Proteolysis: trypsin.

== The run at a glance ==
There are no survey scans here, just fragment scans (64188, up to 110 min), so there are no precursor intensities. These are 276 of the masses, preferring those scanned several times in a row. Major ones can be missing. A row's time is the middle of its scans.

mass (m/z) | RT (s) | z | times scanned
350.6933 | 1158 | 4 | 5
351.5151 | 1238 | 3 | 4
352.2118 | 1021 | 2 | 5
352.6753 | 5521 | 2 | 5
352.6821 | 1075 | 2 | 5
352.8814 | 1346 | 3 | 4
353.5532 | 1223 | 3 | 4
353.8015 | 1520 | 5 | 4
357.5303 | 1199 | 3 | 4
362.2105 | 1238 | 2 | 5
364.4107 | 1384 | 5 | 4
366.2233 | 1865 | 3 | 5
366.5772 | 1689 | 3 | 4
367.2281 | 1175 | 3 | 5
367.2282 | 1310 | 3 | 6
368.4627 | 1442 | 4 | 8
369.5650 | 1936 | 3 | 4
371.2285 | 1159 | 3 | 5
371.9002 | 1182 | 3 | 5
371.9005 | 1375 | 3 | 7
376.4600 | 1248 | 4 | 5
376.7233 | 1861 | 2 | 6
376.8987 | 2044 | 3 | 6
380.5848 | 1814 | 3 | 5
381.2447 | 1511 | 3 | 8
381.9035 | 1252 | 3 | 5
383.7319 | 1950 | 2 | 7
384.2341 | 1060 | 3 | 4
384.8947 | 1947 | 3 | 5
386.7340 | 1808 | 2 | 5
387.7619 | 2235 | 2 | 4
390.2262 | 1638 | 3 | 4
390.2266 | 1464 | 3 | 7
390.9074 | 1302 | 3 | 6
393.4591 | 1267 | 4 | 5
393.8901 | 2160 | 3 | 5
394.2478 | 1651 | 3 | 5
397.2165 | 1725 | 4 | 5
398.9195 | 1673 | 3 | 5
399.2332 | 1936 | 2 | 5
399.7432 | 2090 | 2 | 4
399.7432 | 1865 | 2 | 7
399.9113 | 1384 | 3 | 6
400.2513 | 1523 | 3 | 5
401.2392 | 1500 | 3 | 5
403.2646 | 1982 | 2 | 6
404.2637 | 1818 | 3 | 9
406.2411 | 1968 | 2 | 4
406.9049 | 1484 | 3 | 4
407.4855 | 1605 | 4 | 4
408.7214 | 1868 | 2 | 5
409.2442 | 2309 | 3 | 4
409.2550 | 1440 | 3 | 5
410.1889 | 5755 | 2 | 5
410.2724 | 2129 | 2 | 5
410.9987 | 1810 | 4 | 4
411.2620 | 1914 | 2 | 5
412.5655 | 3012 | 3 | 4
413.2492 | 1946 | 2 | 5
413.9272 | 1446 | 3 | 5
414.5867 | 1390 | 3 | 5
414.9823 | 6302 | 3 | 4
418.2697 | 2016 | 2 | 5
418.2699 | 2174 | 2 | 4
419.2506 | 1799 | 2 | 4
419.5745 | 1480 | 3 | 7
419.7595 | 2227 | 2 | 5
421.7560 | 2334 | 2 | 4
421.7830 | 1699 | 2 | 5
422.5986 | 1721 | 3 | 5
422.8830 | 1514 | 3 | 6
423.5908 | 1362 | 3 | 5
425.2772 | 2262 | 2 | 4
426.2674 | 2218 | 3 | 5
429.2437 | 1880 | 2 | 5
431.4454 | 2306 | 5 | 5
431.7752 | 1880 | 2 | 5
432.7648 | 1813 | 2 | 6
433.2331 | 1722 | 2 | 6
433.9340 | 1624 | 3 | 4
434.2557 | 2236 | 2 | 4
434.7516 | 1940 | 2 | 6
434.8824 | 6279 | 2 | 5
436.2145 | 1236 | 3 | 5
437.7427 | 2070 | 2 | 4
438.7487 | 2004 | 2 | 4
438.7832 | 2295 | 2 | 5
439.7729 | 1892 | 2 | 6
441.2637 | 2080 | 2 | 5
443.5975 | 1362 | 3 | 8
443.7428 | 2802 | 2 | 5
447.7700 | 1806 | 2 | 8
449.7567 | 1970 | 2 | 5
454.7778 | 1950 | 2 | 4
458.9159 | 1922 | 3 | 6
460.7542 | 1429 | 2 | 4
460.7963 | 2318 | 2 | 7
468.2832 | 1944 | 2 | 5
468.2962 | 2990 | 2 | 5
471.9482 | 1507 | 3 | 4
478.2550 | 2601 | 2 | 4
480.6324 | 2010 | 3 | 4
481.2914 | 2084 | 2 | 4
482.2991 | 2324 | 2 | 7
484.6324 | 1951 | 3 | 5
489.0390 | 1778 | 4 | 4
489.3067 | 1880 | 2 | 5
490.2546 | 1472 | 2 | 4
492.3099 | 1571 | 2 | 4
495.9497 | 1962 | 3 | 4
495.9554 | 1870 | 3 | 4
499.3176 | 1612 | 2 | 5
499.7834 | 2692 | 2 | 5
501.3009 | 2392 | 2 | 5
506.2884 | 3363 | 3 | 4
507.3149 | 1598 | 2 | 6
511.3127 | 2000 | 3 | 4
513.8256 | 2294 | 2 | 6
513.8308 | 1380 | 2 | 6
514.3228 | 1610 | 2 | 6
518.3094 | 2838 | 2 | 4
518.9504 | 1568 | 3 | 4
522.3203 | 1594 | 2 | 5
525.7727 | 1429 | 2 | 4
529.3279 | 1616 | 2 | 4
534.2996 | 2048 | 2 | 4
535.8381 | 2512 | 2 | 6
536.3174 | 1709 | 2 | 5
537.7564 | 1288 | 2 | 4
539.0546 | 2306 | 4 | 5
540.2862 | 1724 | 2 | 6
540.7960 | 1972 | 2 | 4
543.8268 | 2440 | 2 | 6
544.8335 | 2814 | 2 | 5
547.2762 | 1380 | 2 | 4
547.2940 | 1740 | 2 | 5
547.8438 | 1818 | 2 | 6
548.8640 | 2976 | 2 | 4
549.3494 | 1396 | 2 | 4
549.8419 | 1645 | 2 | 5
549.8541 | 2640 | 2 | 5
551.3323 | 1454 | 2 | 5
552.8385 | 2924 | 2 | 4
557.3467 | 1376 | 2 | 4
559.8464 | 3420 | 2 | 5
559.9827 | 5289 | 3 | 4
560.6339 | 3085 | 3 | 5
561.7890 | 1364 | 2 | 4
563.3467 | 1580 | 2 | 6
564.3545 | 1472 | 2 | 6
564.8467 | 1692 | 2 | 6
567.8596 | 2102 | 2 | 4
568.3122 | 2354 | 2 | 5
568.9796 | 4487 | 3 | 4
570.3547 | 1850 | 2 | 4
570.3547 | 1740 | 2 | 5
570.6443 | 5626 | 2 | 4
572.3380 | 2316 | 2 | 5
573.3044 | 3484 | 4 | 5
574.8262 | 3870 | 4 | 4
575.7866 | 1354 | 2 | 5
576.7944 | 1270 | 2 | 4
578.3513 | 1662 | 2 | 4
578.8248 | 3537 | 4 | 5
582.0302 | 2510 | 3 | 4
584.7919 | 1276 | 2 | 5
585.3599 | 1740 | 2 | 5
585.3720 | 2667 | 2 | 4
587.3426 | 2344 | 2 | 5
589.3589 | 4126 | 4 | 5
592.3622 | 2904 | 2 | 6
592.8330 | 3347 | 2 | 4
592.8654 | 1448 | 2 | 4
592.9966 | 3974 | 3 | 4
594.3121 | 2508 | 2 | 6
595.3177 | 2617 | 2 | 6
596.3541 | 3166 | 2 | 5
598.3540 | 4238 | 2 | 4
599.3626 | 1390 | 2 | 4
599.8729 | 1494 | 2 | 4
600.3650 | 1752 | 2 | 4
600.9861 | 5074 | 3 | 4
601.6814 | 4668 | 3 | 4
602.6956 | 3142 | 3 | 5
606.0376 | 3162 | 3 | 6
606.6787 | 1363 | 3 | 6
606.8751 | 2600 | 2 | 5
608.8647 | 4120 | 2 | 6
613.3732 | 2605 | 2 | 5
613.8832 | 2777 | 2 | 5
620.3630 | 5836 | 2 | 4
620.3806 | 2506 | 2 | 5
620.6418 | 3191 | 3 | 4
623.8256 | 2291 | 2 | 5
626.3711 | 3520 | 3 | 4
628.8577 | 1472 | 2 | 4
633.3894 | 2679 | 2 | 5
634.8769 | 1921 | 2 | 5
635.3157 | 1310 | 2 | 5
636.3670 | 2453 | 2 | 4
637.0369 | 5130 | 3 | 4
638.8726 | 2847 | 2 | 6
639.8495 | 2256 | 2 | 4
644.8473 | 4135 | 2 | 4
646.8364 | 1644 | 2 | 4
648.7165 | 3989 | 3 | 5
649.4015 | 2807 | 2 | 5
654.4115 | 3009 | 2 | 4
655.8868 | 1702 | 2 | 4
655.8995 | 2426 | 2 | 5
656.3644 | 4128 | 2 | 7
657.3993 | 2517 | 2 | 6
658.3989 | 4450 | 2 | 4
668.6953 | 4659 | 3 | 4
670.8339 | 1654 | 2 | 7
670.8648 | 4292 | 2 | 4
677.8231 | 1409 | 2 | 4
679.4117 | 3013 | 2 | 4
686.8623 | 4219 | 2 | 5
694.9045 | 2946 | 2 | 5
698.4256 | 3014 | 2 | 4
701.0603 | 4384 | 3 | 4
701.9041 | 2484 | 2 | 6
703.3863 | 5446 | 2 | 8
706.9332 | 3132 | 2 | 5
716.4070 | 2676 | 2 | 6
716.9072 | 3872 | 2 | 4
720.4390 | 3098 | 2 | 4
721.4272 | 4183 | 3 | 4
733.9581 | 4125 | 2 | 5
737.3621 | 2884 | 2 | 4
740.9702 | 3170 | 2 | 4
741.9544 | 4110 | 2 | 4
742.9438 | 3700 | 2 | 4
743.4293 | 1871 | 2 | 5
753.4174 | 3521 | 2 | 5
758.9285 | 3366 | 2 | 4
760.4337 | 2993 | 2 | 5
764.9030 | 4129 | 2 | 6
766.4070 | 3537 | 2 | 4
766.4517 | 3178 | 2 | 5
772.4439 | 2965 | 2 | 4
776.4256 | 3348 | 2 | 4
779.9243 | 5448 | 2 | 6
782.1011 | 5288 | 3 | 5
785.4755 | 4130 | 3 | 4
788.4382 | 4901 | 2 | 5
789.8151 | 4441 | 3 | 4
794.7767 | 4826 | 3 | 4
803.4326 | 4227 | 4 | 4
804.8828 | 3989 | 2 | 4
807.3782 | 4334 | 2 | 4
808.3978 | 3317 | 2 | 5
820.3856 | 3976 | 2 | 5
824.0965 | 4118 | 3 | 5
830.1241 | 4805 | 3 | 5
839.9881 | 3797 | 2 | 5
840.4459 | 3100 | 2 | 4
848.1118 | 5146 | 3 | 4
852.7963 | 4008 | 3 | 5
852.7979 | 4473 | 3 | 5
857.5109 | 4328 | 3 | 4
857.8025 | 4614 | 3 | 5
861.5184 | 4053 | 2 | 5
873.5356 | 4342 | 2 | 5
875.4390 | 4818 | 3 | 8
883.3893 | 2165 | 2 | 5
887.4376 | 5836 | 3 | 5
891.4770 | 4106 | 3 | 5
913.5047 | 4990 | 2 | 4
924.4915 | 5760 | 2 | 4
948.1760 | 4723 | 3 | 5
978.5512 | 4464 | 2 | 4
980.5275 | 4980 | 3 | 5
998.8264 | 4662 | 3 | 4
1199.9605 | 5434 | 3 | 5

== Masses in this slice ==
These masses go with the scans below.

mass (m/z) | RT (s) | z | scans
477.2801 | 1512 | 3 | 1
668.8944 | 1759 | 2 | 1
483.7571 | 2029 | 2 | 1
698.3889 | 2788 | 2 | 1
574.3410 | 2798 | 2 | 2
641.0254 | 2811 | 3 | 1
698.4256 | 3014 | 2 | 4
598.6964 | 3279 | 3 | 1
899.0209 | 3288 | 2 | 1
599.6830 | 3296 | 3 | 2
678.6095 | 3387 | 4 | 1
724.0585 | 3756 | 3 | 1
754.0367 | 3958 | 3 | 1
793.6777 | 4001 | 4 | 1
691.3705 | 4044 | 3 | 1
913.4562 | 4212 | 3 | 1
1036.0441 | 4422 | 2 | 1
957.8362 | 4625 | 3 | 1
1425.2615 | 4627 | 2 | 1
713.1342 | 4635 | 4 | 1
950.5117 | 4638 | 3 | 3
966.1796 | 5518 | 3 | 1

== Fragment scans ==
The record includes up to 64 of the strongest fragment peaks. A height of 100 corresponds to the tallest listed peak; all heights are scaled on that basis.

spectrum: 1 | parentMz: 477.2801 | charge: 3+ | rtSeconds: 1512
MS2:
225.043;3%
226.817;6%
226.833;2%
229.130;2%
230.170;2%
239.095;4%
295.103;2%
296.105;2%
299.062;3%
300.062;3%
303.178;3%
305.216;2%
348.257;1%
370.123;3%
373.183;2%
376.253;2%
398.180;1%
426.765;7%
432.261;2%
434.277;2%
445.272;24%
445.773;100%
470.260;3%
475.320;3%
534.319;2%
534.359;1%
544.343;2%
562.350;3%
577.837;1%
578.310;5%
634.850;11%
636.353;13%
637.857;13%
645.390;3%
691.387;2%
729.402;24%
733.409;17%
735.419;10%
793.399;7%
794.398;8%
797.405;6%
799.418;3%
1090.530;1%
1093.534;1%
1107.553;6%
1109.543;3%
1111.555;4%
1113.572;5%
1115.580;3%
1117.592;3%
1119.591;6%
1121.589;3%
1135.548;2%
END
Suggested sequence: [TMTpro]-TGDK[TMTpro]GSTR
Estimated confidence: toss-up
Runners-up: none in contention
Interpreted peaks: 305.22 is cleaved tag, 426.77 is y5++, 445.27 is b2-H2O, 534.32 is b5++, 577.84 is b6++, 578.31 is b3

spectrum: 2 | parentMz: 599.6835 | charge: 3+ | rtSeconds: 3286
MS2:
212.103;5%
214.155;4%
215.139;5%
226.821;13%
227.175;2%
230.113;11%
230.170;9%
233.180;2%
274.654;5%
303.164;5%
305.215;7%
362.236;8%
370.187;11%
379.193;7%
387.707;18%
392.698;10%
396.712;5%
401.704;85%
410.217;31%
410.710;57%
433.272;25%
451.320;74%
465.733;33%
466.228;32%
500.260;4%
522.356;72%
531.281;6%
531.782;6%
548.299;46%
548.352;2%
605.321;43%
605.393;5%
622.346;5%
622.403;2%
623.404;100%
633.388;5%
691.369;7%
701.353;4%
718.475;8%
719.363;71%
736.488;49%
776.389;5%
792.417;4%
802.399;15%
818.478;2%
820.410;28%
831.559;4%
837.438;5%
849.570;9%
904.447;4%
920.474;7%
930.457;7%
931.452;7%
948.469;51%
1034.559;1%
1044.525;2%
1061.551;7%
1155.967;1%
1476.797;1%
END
Suggested sequence: [TMTpro]-GADGNTQILTAK[TMTpro]
Estimated confidence: near certain
Runners-up: none in contention
Interpreted peaks: 212.10 is int(TQ-H2O), 215.14 is int(LT), 227.18 is int(IL), 230.11 is int(TQ), 305.22 is cleaved tag, 362.24 is b1, 433.27 is b2, 451.32 is y1, 522.36 is y2, 548.30 is b3, 605.32 is b4, 605.39 is y3-H2O, 623.40 is y3, 691.37 is a5, 701.35 is b5-H2O, 718.48 is y4-H2O, 719.36 is b5, 736.49 is y4, 792.42 is a6, 802.40 is b6-H2O, 820.41 is b6, 831.56 is y5-H2O, 849.57 is y5, 920.47 is a7, 930.46 is b7-H2O, 931.45 is b7-H2O isotope, 948.47 is b7, 1044.53 is b8-NH3, 1061.55 is b8

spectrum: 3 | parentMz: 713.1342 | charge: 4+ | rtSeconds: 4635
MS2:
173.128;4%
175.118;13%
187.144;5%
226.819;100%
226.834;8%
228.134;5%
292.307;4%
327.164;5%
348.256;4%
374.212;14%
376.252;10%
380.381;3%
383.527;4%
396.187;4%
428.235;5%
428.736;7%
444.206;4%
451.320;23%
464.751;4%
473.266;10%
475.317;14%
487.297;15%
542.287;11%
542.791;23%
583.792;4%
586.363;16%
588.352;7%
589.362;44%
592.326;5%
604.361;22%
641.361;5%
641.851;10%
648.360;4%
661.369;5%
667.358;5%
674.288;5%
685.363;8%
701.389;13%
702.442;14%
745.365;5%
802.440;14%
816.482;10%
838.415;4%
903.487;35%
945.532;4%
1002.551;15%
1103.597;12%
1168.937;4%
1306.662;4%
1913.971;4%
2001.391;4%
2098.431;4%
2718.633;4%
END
Suggested sequence: [TMTpro]-AVNLNEGTLTLNDSTVTTDVIAQR
Estimated confidence: near certain
Runners-up: none in contention
Interpreted peaks: 175.12 is y1, 228.13 is int(NL), 348.26 is a1, 374.21 is y3, 376.25 is b1, 444.21 is int(TLND), 475.32 is b2, 487.30 is y4, 586.36 is y5, 589.36 is b3, 701.39 is y6, 702.44 is b4, 802.44 is y7, 816.48 is b5, 903.49 is y8, 945.53 is b6, 1002.55 is b7, 1103.60 is b8

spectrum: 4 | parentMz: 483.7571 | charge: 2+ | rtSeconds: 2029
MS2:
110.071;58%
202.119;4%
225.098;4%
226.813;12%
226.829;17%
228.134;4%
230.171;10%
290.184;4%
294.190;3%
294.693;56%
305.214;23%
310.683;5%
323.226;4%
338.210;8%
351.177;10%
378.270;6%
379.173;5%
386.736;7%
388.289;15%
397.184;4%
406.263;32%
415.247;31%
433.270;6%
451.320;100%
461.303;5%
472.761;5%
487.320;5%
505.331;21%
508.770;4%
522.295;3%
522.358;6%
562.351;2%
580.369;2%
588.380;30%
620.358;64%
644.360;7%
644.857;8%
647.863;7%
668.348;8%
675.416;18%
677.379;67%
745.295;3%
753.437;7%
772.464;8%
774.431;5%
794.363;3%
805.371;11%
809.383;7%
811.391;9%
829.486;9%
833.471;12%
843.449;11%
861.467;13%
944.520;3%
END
Suggested sequence: none found
Some peaks fit a peptide that may have been co-isolated: [TMTpro]-TVDGPSHK[TMTpro], charge 3, m/z 483.62; its peaks: 451.32 is y1, 505.33 is b2, 588.38 is y2, 620.36 is b3, 675.42 is y3, 677.38 is b4, 772.46 is y4, 774.43 is b5, 829.49 is y5, 861.47 is b6

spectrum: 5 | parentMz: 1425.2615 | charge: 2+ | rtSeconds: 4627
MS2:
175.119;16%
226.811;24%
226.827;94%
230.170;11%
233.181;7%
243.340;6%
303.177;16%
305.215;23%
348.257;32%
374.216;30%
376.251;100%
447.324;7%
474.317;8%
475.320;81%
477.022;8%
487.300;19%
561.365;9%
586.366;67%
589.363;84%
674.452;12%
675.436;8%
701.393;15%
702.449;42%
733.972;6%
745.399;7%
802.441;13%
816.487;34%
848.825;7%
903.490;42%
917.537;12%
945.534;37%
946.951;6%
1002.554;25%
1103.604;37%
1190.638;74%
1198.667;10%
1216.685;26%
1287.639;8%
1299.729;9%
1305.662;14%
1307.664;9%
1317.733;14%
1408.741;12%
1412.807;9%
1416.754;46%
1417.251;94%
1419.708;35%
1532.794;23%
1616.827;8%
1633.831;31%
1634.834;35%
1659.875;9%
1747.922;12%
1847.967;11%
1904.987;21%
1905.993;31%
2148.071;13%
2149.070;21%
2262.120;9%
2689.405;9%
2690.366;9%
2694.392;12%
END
The same neutral mass as scan 3, in a different charge state and at about the same time. Recurring here: that scan's b8, y1, y3, y4, y5, y6, y7 and y8.
Suggested sequence: [TMTpro]-AVNLNEGTLTLNDSTVTTDVIAQR
Estimated confidence: near certain
Runners-up: none in contention
Interpreted peaks: 175.12 is y1, 303.18 is y2, 305.22 is cleaved tag, 348.26 is a1, 374.22 is y3, 376.25 is b1, 447.32 is a2, 475.32 is b2, 487.30 is y4, 561.37 is a3, 586.37 is y5, 589.36 is b3, 674.45 is a4, 701.39 is y6, 702.45 is b4, 802.44 is y7, 816.49 is b5, 903.49 is y8, 917.54 is a6, 945.53 is b6, 1002.55 is b7, 1103.60 is b8, 1190.64 is y11, 1198.67 is b9-H2O, 1216.69 is b9, 1299.73 is b10-H2O, 1305.66 is y12, 1317.73 is b10, 1412.81 is b11-H2O, 1416.75 is parent-NH3++, 1417.25 is parent-NH3++ isotope, 1419.71 is y13, 1532.79 is y14, 1616.83 is y15-NH3, 1633.83 is y15, 1634.83 is y15 isotope, 1659.88 is b13, 1847.97 is b15, 1904.99 is y18, 1905.99 is y18 isotope, 2148.07 is y20, 2149.07 is y20 isotope

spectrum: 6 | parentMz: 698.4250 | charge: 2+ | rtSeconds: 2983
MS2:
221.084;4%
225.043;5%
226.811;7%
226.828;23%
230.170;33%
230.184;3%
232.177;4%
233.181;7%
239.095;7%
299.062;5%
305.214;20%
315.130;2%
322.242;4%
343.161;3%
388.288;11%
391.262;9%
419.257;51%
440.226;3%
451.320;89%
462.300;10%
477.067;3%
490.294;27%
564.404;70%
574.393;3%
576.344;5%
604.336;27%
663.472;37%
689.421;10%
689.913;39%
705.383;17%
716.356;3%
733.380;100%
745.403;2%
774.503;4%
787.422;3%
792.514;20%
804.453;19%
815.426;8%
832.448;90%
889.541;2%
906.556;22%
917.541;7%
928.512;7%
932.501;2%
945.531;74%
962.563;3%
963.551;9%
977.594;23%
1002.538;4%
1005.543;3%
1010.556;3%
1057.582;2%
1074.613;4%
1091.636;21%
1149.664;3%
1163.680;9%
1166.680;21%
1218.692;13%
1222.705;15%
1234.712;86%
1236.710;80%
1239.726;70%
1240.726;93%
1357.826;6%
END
Suggested sequence: [TMTpro]-NANEVLK[TMTpro]
Estimated confidence: near certain
Runners-up: none in contention
Interpreted peaks: 305.21 is cleaved tag, 315.13 is int(ANE), 343.16 is int(NEV), 391.26 is a1, 419.26 is b1, 451.32 is y1, 462.30 is a2, 490.29 is b2, 564.40 is y2, 576.34 is a3, 604.34 is b3, 663.47 is y3, 689.42 is parent-H2O++, 689.91 is parent-NH3++, 705.38 is a4, 716.36 is b4-NH3, 733.38 is b4, 774.50 is y4-H2O, 792.51 is y4, 804.45 is a5, 815.43 is b5-NH3, 832.45 is b5, 906.56 is y5, 917.54 is a6, 928.51 is b6-NH3, 945.53 is b6, 977.59 is y6

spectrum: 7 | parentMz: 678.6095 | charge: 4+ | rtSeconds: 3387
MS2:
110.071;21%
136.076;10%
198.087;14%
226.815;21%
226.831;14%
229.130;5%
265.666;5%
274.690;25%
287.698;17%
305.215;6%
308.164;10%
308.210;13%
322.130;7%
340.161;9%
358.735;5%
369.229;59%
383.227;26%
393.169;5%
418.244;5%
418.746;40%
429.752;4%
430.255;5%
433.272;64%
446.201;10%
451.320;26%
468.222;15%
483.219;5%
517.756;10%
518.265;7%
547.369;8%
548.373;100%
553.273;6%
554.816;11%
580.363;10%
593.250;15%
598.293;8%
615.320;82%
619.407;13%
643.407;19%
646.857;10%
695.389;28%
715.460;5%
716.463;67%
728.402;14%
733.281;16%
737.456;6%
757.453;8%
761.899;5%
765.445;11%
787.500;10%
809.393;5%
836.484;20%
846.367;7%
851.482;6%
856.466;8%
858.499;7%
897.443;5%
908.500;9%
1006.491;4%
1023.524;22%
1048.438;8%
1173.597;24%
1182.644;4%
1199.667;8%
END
Suggested sequence: [TMTpro]-QPINTLNNPNQPGYQIPSQQR
Estimated confidence: near certain
Runners-up: none in contention
Interpreted peaks: 136.08 is immonium Y, 305.22 is cleaved tag, 308.16 is y5++, 340.16 is int(PNQ), 433.27 is b1, 446.20 is int(QPGY), 518.27 is y4, 598.29 is y5-NH3, 615.32 is y5, 643.41 is b3, 728.40 is y6, 757.45 is b4, 856.47 is y7, 858.50 is b5, 1173.60 is y10, 1182.64 is b8-NH3, 1199.67 is b8

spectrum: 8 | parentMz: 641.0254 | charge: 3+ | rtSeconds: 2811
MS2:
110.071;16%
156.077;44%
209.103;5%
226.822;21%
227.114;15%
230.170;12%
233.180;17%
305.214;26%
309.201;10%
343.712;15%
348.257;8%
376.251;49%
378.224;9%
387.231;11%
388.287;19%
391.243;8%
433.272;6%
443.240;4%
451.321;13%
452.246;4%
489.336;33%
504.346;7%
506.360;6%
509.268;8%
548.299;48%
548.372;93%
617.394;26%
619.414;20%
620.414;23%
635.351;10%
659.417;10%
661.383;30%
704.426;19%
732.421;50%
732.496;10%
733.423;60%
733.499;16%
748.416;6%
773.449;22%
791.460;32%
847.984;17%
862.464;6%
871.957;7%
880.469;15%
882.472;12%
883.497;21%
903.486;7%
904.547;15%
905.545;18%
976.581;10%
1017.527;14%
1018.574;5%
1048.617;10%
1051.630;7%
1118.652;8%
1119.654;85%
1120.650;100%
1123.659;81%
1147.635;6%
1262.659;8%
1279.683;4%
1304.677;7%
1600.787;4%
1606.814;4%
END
Suggested sequence: [TMTpro]-ALQSSINEDK[TMTpro]AH
Estimated confidence: near certain
Runners-up: none in contention
Interpreted peaks: 110.07 is immonium H, 156.08 is y1, 209.10 is y2-H2O, 227.11 is y2, 305.21 is cleaved tag, 348.26 is a1, 376.25 is b1, 443.24 is y5-H2O++, 452.25 is y5++, 489.34 is b2, 509.27 is y6++, 617.39 is b3, 635.35 is parent-NH3+++, 659.42 is y3, 704.43 is b4, 748.42 is int(EDK[TMTpro]A), 773.45 is b5-H2O, 791.46 is b5, 847.98 is b10++, 883.50 is b11++, 903.49 is y5, 904.55 is b6, 1017.53 is y6, 1147.64 is b8, 1262.66 is b9, 1304.68 is y9
Further peaks fit a co-eluting peptide: [TMTpro]-AGDIAPK[TMTpro], charge 2, m/z 640.40; its peaks: 433.27 is b2, 451.32 is y1, 548.30 is b3, 548.37 is y2, 619.41 is y3, 661.38 is b4, 732.42 is b5, 732.50 is y4

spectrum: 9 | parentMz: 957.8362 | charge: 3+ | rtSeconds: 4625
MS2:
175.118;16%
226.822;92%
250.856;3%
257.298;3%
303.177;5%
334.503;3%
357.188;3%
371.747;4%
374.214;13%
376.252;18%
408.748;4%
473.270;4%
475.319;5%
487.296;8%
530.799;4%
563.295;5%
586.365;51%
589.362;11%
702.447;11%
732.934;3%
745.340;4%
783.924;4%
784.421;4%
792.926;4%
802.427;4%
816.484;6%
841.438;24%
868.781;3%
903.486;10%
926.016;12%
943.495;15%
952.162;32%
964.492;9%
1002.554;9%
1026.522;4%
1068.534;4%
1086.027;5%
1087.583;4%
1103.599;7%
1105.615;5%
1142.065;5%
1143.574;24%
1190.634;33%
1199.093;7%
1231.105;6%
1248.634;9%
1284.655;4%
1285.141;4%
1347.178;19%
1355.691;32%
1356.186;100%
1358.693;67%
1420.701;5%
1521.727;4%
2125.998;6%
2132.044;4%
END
Relative to scan 5, the neutral mass is about 21.98 Da heavier. The peaks in common include that scan's b8, y1, y2, y3, y4, y5, y8 and y11.
Suggested sequence: [TMTpro]-AVNLNEGTLTLNDSTVTTDVIAQR plus a sodium ion in place of a proton (+21.982 Da), site not determined
Estimated confidence: very likely
Runners-up: none in contention
Interpreted peaks: 175.12 is y1, 303.18 is y2, 357.19 is y3-NH3, 374.21 is y3, 376.25 is b1, 475.32 is b2, 487.30 is y4, 586.37 is y5, 589.36 is b3, 702.45 is b4, 784.42 is y7-H2O, 816.48 is b5, 903.49 is y8, 952.16 is parent-NH3+++, 1002.55 is b7, 1103.60 is b8, 1142.07 is y21++, 1190.63 is y11, 1199.09 is y22++, 1248.63 is y23++

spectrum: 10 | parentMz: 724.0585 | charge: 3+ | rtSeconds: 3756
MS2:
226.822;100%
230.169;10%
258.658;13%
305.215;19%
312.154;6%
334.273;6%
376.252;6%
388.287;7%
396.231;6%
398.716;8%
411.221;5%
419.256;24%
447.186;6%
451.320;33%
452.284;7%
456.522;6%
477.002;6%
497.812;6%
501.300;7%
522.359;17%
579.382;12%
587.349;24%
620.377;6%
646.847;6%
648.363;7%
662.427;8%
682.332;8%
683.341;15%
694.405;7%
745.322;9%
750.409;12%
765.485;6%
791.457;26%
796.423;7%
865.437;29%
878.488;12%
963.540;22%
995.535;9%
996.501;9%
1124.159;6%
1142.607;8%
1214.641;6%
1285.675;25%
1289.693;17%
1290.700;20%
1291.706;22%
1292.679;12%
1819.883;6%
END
Suggested sequence: [TMTpro]-NPAYDLTNVSPDQK[TMTpro]
Estimated confidence: near certain
Runners-up: none in contention
Interpreted peaks: 305.22 is cleaved tag, 396.23 is y4++, 419.26 is b1, 447.19 is int(PAYD), 451.32 is y1, 579.38 is y2, 587.35 is b3, 694.41 is y3, 750.41 is b4, 791.46 is y4, 865.44 is b5, 878.49 is y5, 1292.68 is b9

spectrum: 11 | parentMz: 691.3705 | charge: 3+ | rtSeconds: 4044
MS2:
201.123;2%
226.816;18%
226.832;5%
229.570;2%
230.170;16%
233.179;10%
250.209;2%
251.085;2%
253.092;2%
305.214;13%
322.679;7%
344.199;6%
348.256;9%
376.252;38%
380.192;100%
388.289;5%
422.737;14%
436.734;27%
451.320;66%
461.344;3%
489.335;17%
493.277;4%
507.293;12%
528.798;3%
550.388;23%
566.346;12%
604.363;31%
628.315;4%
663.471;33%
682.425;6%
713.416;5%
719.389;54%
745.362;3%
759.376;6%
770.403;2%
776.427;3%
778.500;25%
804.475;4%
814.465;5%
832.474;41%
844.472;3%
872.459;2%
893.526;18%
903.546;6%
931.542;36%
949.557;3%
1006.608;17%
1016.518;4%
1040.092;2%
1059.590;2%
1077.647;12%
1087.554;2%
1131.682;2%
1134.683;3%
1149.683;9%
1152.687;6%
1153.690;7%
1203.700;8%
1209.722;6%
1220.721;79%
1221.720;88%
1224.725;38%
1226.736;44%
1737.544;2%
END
Suggested sequence: [TMTpro]-AMHDIIASDTFDK[TMTpro]
Estimated confidence: near certain
Runners-up: none in contention
Interpreted peaks: 305.21 is cleaved tag, 322.68 is b3++, 348.26 is a1, 376.25 is b1, 380.19 is b4++, 436.73 is b5++, 451.32 is y1, 493.28 is b6++, 507.29 is b2, 528.80 is b7++, 566.35 is y2, 713.42 is y3, 759.38 is b4, 814.47 is y4, 844.47 is a5, 872.46 is b5, 1016.52 is y6, 1087.55 is y7

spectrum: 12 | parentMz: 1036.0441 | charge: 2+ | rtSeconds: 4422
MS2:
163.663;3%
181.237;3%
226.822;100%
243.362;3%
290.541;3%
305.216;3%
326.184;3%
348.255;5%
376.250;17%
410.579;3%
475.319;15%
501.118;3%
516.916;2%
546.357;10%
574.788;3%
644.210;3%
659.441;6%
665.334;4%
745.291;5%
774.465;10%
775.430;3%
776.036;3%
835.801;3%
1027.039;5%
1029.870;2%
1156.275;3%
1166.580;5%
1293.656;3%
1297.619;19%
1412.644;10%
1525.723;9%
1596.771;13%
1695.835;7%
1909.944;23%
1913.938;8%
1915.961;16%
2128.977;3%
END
Suggested sequence: [TMTpro]-AVAIDMESATIAAQGYR
Estimated confidence: near certain
Runners-up: none in contention
Interpreted peaks: 305.22 is cleaved tag, 348.26 is a1, 376.25 is b1, 475.32 is b2, 546.36 is b3, 574.79 is y11-H2O++, 659.44 is b4, 665.33 is y6, 774.47 is b5, 1027.04 is parent-H2O++, 1166.58 is y11, 1293.66 is b10, 1297.62 is y12, 1412.64 is y13, 1525.72 is y14, 1596.77 is y15, 1695.84 is y16

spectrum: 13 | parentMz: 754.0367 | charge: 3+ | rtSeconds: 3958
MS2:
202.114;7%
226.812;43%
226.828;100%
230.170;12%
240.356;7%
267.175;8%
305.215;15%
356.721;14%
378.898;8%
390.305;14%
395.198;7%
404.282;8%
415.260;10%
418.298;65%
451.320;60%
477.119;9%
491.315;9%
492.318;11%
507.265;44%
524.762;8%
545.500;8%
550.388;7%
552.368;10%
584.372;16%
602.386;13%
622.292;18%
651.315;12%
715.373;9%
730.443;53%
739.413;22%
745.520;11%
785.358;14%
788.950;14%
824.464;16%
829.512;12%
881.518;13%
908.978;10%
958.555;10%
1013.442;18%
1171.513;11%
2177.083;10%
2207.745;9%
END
Suggested sequence: [TMTpro]-LPSQVEMSANNYN[Deamidated]NFAR
Estimated confidence: near certain
Runners-up: none in contention
Interpreted peaks: 305.22 is cleaved tag, 390.31 is a1, 418.30 is b1, 507.27 is y4, 584.37 is b3-H2O, 602.39 is b3, 622.29 is y5, 730.44 is b4, 785.36 is y6, 829.51 is b5, 958.56 is b6, 1013.44 is y8, 1171.51 is y10

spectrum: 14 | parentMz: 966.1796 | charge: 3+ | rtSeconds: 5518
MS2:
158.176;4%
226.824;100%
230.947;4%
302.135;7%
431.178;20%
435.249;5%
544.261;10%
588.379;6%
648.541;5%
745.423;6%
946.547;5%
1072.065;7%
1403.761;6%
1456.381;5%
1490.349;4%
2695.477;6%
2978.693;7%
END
Suggested sequence: [Acetyl]-SSVDILVPDLPESVADATVATWHK[TMTpro]
Estimated confidence: toss-up
Runners-up: none in contention
Interpreted peaks: 302.14 is int(SVD), 431.18 is b4, 544.26 is b5, 588.38 is y2, 946.55 is y5, 1403.76 is y10

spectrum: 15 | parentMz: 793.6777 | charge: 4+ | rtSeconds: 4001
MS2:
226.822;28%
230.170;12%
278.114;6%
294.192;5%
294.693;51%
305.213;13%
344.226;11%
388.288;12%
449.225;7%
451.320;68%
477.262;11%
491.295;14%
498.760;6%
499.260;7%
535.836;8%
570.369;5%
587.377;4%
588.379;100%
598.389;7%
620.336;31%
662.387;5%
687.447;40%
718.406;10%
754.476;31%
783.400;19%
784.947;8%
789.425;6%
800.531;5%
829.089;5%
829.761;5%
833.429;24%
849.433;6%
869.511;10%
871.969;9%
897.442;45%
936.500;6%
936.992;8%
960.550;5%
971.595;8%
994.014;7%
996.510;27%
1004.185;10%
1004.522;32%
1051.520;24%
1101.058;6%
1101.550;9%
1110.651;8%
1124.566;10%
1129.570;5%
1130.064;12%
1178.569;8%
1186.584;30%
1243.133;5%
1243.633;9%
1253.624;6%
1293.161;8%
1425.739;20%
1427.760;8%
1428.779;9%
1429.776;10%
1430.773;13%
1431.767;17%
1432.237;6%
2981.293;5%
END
Suggested sequence: [TMTpro]-WEYNVQEGK[TMTpro]EDDVGNIVHK[TMTpro]
Estimated confidence: near certain
Runners-up: none in contention
Interpreted peaks: 278.11 is int(YN), 294.69 is y2++, 305.21 is cleaved tag, 344.23 is y3++, 451.32 is y1, 477.26 is y10+++, 491.30 is b1, 535.84 is y7++, 570.37 is y2-H2O, 588.38 is y2, 620.34 is b2, 687.45 is y3, 783.40 is b3, 789.43 is parent-NH3++++, 800.53 is y4, 871.97 is b9++, 897.44 is b4, 936.50 is b10++, 971.60 is y6, 994.01 is b11++, 996.51 is b5, 1051.52 is b12++, 1101.06 is b13++, 1101.55 is b13++ isotope, 1124.57 is b6, 1129.57 is b14++, 1130.06 is b14++ isotope, 1186.58 is b15++, 1243.13 is b16++, 1243.63 is b16++ isotope, 1253.62 is b7, 1429.78 is y10, 1430.77 is y10 isotope, 1431.77 is y10 2nd isotope

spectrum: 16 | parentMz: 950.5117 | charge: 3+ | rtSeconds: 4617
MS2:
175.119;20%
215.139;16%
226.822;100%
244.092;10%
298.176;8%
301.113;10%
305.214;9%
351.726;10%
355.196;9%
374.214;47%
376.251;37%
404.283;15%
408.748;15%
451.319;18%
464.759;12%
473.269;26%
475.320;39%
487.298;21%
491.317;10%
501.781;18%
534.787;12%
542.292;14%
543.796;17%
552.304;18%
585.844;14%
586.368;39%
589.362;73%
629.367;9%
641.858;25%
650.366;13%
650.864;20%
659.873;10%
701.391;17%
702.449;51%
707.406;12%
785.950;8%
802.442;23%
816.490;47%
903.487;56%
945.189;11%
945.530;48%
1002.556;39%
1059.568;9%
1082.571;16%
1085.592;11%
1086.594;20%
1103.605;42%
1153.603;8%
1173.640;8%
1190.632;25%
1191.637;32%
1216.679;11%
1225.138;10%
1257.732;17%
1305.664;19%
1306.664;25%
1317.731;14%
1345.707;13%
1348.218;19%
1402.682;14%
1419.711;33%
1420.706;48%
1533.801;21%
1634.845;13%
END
Same neutral mass as scan 5, in a different charge state and at about the same time. The peaks in common include scan 5's y4, y5, y6, y7, y8, y11, y12 and y13.
Suggested sequence: [TMTpro]-AVNLNEGTLTLNDSTVTTDVIAQR
Estimated confidence: near certain
Runners-up: none in contention
Interpreted peaks: 175.12 is y1, 215.14 is int(TL), 244.09 is int(NE), 301.11 is int(NEG), 305.21 is cleaved tag, 374.21 is y3, 376.25 is b1, 475.32 is b2, 487.30 is y4, 501.78 is y9++, 543.80 is y10-NH3++, 552.30 is y10++, 586.37 is y5, 589.36 is b3, 701.39 is y6, 702.45 is b4, 802.44 is y7, 816.49 is b5, 903.49 is y8, 945.53 is b6, 1002.56 is b7, 1085.59 is b8-H2O, 1103.61 is b8, 1190.63 is y11, 1191.64 is y11 isotope, 1216.68 is b9, 1305.66 is y12, 1306.66 is y12 isotope, 1317.73 is b10, 1402.68 is y13-NH3, 1419.71 is y13, 1420.71 is y13 isotope

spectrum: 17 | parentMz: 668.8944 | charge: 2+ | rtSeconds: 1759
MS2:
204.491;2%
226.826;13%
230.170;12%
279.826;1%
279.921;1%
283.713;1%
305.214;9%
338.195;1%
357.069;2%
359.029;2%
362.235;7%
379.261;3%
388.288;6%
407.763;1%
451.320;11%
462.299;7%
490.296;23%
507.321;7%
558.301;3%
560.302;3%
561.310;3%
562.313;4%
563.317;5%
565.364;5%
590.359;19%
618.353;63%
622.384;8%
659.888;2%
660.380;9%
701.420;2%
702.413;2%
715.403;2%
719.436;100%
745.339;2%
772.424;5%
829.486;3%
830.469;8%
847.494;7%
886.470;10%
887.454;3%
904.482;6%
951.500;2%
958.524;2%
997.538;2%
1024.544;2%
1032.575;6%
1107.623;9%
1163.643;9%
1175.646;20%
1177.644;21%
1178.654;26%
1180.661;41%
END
Suggested sequence: [TMTpro]-GQQPGNK[TMTpro]
Estimated confidence: near certain
Runners-up: none in contention
Interpreted peaks: 305.21 is cleaved tag, 362.24 is b1, 451.32 is y1, 462.30 is a2, 490.30 is b2, 565.36 is y2, 590.36 is a3, 618.35 is b3, 622.38 is y3, 659.89 is parent-H2O++, 660.38 is parent-NH3++, 702.41 is y4-NH3, 715.40 is b4, 719.44 is y4, 772.42 is b5, 830.47 is y5-NH3, 847.49 is y5, 886.47 is b6, 958.52 is y6-NH3

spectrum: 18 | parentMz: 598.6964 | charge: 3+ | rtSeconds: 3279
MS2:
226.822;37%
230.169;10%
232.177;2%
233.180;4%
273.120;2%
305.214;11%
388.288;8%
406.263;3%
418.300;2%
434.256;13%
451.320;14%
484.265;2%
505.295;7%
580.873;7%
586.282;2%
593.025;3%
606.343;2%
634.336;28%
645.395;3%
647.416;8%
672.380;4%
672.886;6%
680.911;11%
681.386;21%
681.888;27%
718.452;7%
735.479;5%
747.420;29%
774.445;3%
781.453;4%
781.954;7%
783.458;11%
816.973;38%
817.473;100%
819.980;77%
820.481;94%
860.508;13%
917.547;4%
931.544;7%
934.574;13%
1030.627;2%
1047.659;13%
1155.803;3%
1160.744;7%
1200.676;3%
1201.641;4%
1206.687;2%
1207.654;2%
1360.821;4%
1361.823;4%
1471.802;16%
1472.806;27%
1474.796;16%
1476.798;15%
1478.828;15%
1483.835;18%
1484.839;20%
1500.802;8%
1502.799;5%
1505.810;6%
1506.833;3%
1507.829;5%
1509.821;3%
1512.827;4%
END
Suggested sequence: [TMTpro]-EAEIIAQAGRK[TMTpro]
Estimated confidence: near certain
Runners-up: none in contention
Interpreted peaks: 305.21 is cleaved tag, 406.26 is a1, 434.26 is b1, 451.32 is y1, 505.30 is b2, 580.87 is y8++, 593.03 is parent-NH3+++, 606.34 is a3, 634.34 is b3, 645.40 is y9++, 647.42 is y3-NH3, 672.38 is b10++, 672.89 is b10++ isotope, 680.91 is y10++, 718.45 is y4-NH3, 735.48 is y4, 747.42 is b4, 860.51 is b5, 917.55 is y6-NH3, 931.54 is b6, 934.57 is y6, 1030.63 is y7-NH3, 1047.66 is y7, 1160.74 is y8, 1360.82 is y10, 1361.82 is y10 isotope

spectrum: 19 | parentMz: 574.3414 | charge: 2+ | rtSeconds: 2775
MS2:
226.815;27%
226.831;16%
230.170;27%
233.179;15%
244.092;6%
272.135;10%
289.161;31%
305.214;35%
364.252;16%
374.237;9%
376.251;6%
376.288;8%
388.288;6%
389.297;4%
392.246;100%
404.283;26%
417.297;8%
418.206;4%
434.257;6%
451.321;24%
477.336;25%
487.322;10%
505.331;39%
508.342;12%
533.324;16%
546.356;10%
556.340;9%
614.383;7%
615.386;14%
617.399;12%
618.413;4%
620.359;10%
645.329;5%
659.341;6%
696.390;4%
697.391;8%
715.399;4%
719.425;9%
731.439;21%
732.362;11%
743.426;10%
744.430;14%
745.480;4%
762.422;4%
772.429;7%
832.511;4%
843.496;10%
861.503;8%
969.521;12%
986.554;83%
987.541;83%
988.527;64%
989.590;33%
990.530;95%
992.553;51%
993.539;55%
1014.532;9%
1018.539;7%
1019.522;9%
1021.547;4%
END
Suggested sequence: [TMTpro]-ALGANIER
Estimated confidence: very likely
Runners-up: none in contention
Interpreted peaks: 305.21 is cleaved tag, 376.25 is b1, 546.36 is b3, 617.40 is b4, 659.34 is y6, 731.44 is b5, 772.43 is y7
Further peaks fit a co-eluting peptide: [TMTpro]-ISLNENR, charge 2, m/z 575.33; its peaks: 289.16 is y2, 418.21 is y3, 505.33 is b2, 618.41 is b3, 645.33 is y5, 732.36 is y6, 861.50 is b5

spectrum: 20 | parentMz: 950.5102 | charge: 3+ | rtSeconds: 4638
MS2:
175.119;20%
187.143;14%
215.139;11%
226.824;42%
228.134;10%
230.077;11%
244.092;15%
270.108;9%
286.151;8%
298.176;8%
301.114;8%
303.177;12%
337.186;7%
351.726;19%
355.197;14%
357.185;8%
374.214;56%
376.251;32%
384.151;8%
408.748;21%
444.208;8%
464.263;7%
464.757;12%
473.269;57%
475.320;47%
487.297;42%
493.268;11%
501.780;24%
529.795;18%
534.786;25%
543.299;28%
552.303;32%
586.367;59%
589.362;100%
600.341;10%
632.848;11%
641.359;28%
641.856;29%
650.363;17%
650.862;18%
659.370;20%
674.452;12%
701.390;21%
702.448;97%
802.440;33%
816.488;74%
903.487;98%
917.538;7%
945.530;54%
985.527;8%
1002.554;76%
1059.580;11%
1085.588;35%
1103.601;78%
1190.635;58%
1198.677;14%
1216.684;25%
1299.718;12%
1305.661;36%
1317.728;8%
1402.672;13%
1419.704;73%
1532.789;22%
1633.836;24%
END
Same neutral mass as scan 5, at another charge and at about the same time. The peaks in common include that scan's y6, y7, y8, y11, y12, y13, y14 and y15.
Suggested sequence: [TMTpro]-AVNLNEGTLTLNDSTVTTDVIAQR
Estimated confidence: near certain
Runners-up: none in contention
Interpreted peaks: 175.12 is y1, 187.14 is int(TL-CO), 215.14 is int(TL), 228.13 is int(NL), 230.08 is int(ND), 244.09 is int(NE), 286.15 is y2-NH3, 301.11 is int(NEG), 303.18 is y2, 357.19 is y3-NH3, 374.21 is y3, 376.25 is b1, 444.21 is int(TLND), 475.32 is b2, 487.30 is y4, 493.27 is y9-NH3++, 501.78 is y9++, 543.30 is y10-H2O++, 552.30 is y10++, 586.37 is y5, 589.36 is b3, 674.45 is a4, 701.39 is y6, 702.45 is b4, 802.44 is y7, 816.49 is b5, 903.49 is y8, 917.54 is a6, 945.53 is b6, 985.53 is b7-NH3, 1002.55 is b7, 1085.59 is b8-H2O, 1103.60 is b8, 1190.64 is y11, 1198.68 is b9-H2O, 1216.68 is b9, 1299.72 is b10-H2O, 1305.66 is y12, 1317.73 is b10, 1402.67 is y13-NH3, 1419.70 is y13, 1532.79 is y14, 1633.84 is y15

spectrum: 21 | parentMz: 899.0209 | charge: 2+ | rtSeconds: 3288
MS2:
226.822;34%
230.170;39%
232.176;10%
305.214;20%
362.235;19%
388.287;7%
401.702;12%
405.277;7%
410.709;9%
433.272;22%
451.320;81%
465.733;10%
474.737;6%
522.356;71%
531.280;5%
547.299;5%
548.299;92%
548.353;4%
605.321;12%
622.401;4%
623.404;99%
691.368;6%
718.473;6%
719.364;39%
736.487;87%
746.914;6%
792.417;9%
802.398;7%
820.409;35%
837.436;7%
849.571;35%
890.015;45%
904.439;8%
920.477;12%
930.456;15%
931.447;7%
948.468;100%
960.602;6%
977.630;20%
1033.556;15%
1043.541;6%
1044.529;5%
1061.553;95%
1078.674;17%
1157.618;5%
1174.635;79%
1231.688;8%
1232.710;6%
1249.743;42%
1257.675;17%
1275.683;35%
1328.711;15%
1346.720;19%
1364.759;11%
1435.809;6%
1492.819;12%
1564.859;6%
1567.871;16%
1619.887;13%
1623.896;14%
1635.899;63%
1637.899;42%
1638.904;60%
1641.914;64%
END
The same neutral mass as scan 2, at another charge and at about the same time. Shared peaks include scan 2's b6, b7, b8, y1, y2, y3, y4 and y5.
Suggested sequence: [TMTpro]-GADGNTQILTAK[TMTpro]
Estimated confidence: near certain
Runners-up: none in contention
Interpreted peaks: 305.21 is cleaved tag, 362.24 is b1, 405.28 is a2, 433.27 is b2, 451.32 is y1, 522.36 is y2, 548.30 is b3, 605.32 is b4, 623.40 is y3, 691.37 is a5, 718.47 is y4-H2O, 719.36 is b5, 736.49 is y4, 792.42 is a6, 802.40 is b6-H2O, 820.41 is b6, 849.57 is y5, 890.02 is parent-H2O++, 920.48 is a7, 930.46 is b7-H2O, 931.45 is b7-NH3, 948.47 is b7, 960.60 is y6-NH3, 977.63 is y6, 1033.56 is a8, 1043.54 is b8-H2O, 1044.53 is b8-NH3, 1061.55 is b8, 1078.67 is y7, 1157.62 is b9-NH3, 1174.64 is b9, 1232.71 is y9-NH3, 1249.74 is y9, 1257.68 is b10-H2O, 1275.68 is b10, 1328.71 is b11-H2O, 1346.72 is b11, 1364.76 is y10, 1435.81 is y11

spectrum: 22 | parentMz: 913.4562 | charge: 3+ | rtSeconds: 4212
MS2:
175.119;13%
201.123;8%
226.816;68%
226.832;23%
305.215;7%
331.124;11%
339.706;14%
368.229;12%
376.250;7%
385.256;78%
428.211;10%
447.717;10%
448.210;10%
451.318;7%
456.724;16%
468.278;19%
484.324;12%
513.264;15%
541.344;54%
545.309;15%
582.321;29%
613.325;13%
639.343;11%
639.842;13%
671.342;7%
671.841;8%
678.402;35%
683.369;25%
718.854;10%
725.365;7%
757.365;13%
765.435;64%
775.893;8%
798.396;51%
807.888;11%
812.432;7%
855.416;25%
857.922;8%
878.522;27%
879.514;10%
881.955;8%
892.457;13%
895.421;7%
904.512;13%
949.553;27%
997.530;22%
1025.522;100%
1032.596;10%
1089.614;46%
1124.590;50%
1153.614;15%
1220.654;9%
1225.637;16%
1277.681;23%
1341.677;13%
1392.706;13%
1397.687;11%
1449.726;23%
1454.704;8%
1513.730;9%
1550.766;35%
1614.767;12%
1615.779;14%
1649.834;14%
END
Suggested sequence: [TMTpro]-YNTN[Deamidated]GGIVTGDGMGM[Oxidation]ALSHGVPLR
Estimated confidence: very likely
Runners-up: none in contention
Interpreted peaks: 175.12 is y1, 201.12 is int(VT), 305.22 is cleaved tag, 331.12 is int(NTN[Deamidated]), 339.71 is y6++, 368.23 is y3-NH3, 385.26 is y3, 468.28 is b1, 484.32 is y4, 541.34 is y5, 582.32 is b2, 639.34 is y13-CH4SO++, 639.84 is y13-CH4SO++ isotope, 671.34 is y13++, 671.84 is y13++ isotope, 678.40 is y6, 683.37 is b3, 725.37 is y15-CH4SO++, 757.37 is y15++, 765.44 is y7, 775.89 is y16-CH4SO++, 798.40 is b4, 807.89 is y16++, 855.42 is b5, 878.52 is y8, 949.55 is y9, 997.53 is a7, 1025.52 is b7, 1032.60 is y10-CH4SO, 1089.61 is y11-CH4SO, 1124.59 is b8, 1153.61 is y11, 1220.65 is y12-CH4SO, 1225.64 is b9, 1277.68 is y13-CH4SO, 1341.68 is y13, 1392.71 is y14-CH4SO, 1397.69 is b11, 1449.73 is y15-CH4SO, 1454.70 is b12, 1513.73 is y15, 1550.77 is y16-CH4SO, 1614.77 is y16, 1615.78 is y16 isotope, 1649.83 is y17-CH4SO

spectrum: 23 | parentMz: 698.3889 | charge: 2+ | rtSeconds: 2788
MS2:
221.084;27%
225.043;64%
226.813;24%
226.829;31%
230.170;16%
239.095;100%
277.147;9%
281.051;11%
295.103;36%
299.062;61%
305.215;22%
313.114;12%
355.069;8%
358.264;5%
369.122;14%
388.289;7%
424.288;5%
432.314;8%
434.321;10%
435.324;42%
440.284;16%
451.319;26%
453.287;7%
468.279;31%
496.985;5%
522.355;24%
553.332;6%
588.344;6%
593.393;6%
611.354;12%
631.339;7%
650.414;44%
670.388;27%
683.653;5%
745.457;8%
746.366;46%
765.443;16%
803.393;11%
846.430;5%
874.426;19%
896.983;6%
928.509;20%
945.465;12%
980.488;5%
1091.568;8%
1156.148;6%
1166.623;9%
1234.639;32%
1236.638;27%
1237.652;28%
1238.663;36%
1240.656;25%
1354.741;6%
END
Suggested sequence: [TMTpro]-YYDGAAK[TMTpro]
Estimated confidence: near certain
Runners-up: none in contention
Interpreted peaks: 305.22 is cleaved tag, 440.28 is a1, 451.32 is y1, 468.28 is b1, 522.36 is y2, 593.39 is y3, 631.34 is b2, 650.41 is y4, 746.37 is b3, 765.44 is y5, 803.39 is b4, 846.43 is a5, 874.43 is b5, 928.51 is y6, 945.47 is b6

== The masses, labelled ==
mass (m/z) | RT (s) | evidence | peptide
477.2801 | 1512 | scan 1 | [TMTpro]-TGDK[TMTpro]GSTR (only a guess)
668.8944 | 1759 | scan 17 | [TMTpro]-GQQPGNK[TMTpro]
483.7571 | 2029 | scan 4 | unlabelled
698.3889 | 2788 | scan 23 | [TMTpro]-YYDGAAK[TMTpro]
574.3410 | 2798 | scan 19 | [TMTpro]-ALGANIER
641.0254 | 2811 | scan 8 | [TMTpro]-ALQSSINEDK[TMTpro]AH
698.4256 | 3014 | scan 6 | [TMTpro]-NANEVLK[TMTpro]
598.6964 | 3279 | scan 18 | [TMTpro]-EAEIIAQAGRK[TMTpro]
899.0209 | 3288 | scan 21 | [TMTpro]-GADGNTQILTAK[TMTpro]
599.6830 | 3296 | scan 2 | [TMTpro]-GADGNTQILTAK[TMTpro]
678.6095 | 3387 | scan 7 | [TMTpro]-QPINTLNNPNQPGYQIPSQQR
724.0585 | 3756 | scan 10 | [TMTpro]-NPAYDLTNVSPDQK[TMTpro]
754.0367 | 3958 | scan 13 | [TMTpro]-LPSQVEMSANNYN[Deamidated]NFAR
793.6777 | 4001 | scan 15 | [TMTpro]-WEYNVQEGK[TMTpro]EDDVGNIVHK[TMTpro]
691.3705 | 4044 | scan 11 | [TMTpro]-AMHDIIASDTFDK[TMTpro]
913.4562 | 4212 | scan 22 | [TMTpro]-YNTN[Deamidated]GGIVTGDGMGM[Oxidation]ALSHGVPLR
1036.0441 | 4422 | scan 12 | [TMTpro]-AVAIDMESATIAAQGYR
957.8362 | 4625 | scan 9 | [TMTpro]-AVNLNEGTLTLNDSTVTTDVIAQR with a sodium ion in place of a proton (+21.982 Da) (unlocalised)
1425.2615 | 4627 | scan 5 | [TMTpro]-AVNLNEGTLTLNDSTVTTDVIAQR
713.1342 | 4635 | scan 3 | [TMTpro]-AVNLNEGTLTLNDSTVTTDVIAQR
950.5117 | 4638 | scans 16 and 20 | [TMTpro]-AVNLNEGTLTLNDSTVTTDVIAQR
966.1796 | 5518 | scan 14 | [Acetyl]-SSVDILVPDLPESVADATVATWHK[TMTpro] (uncertain)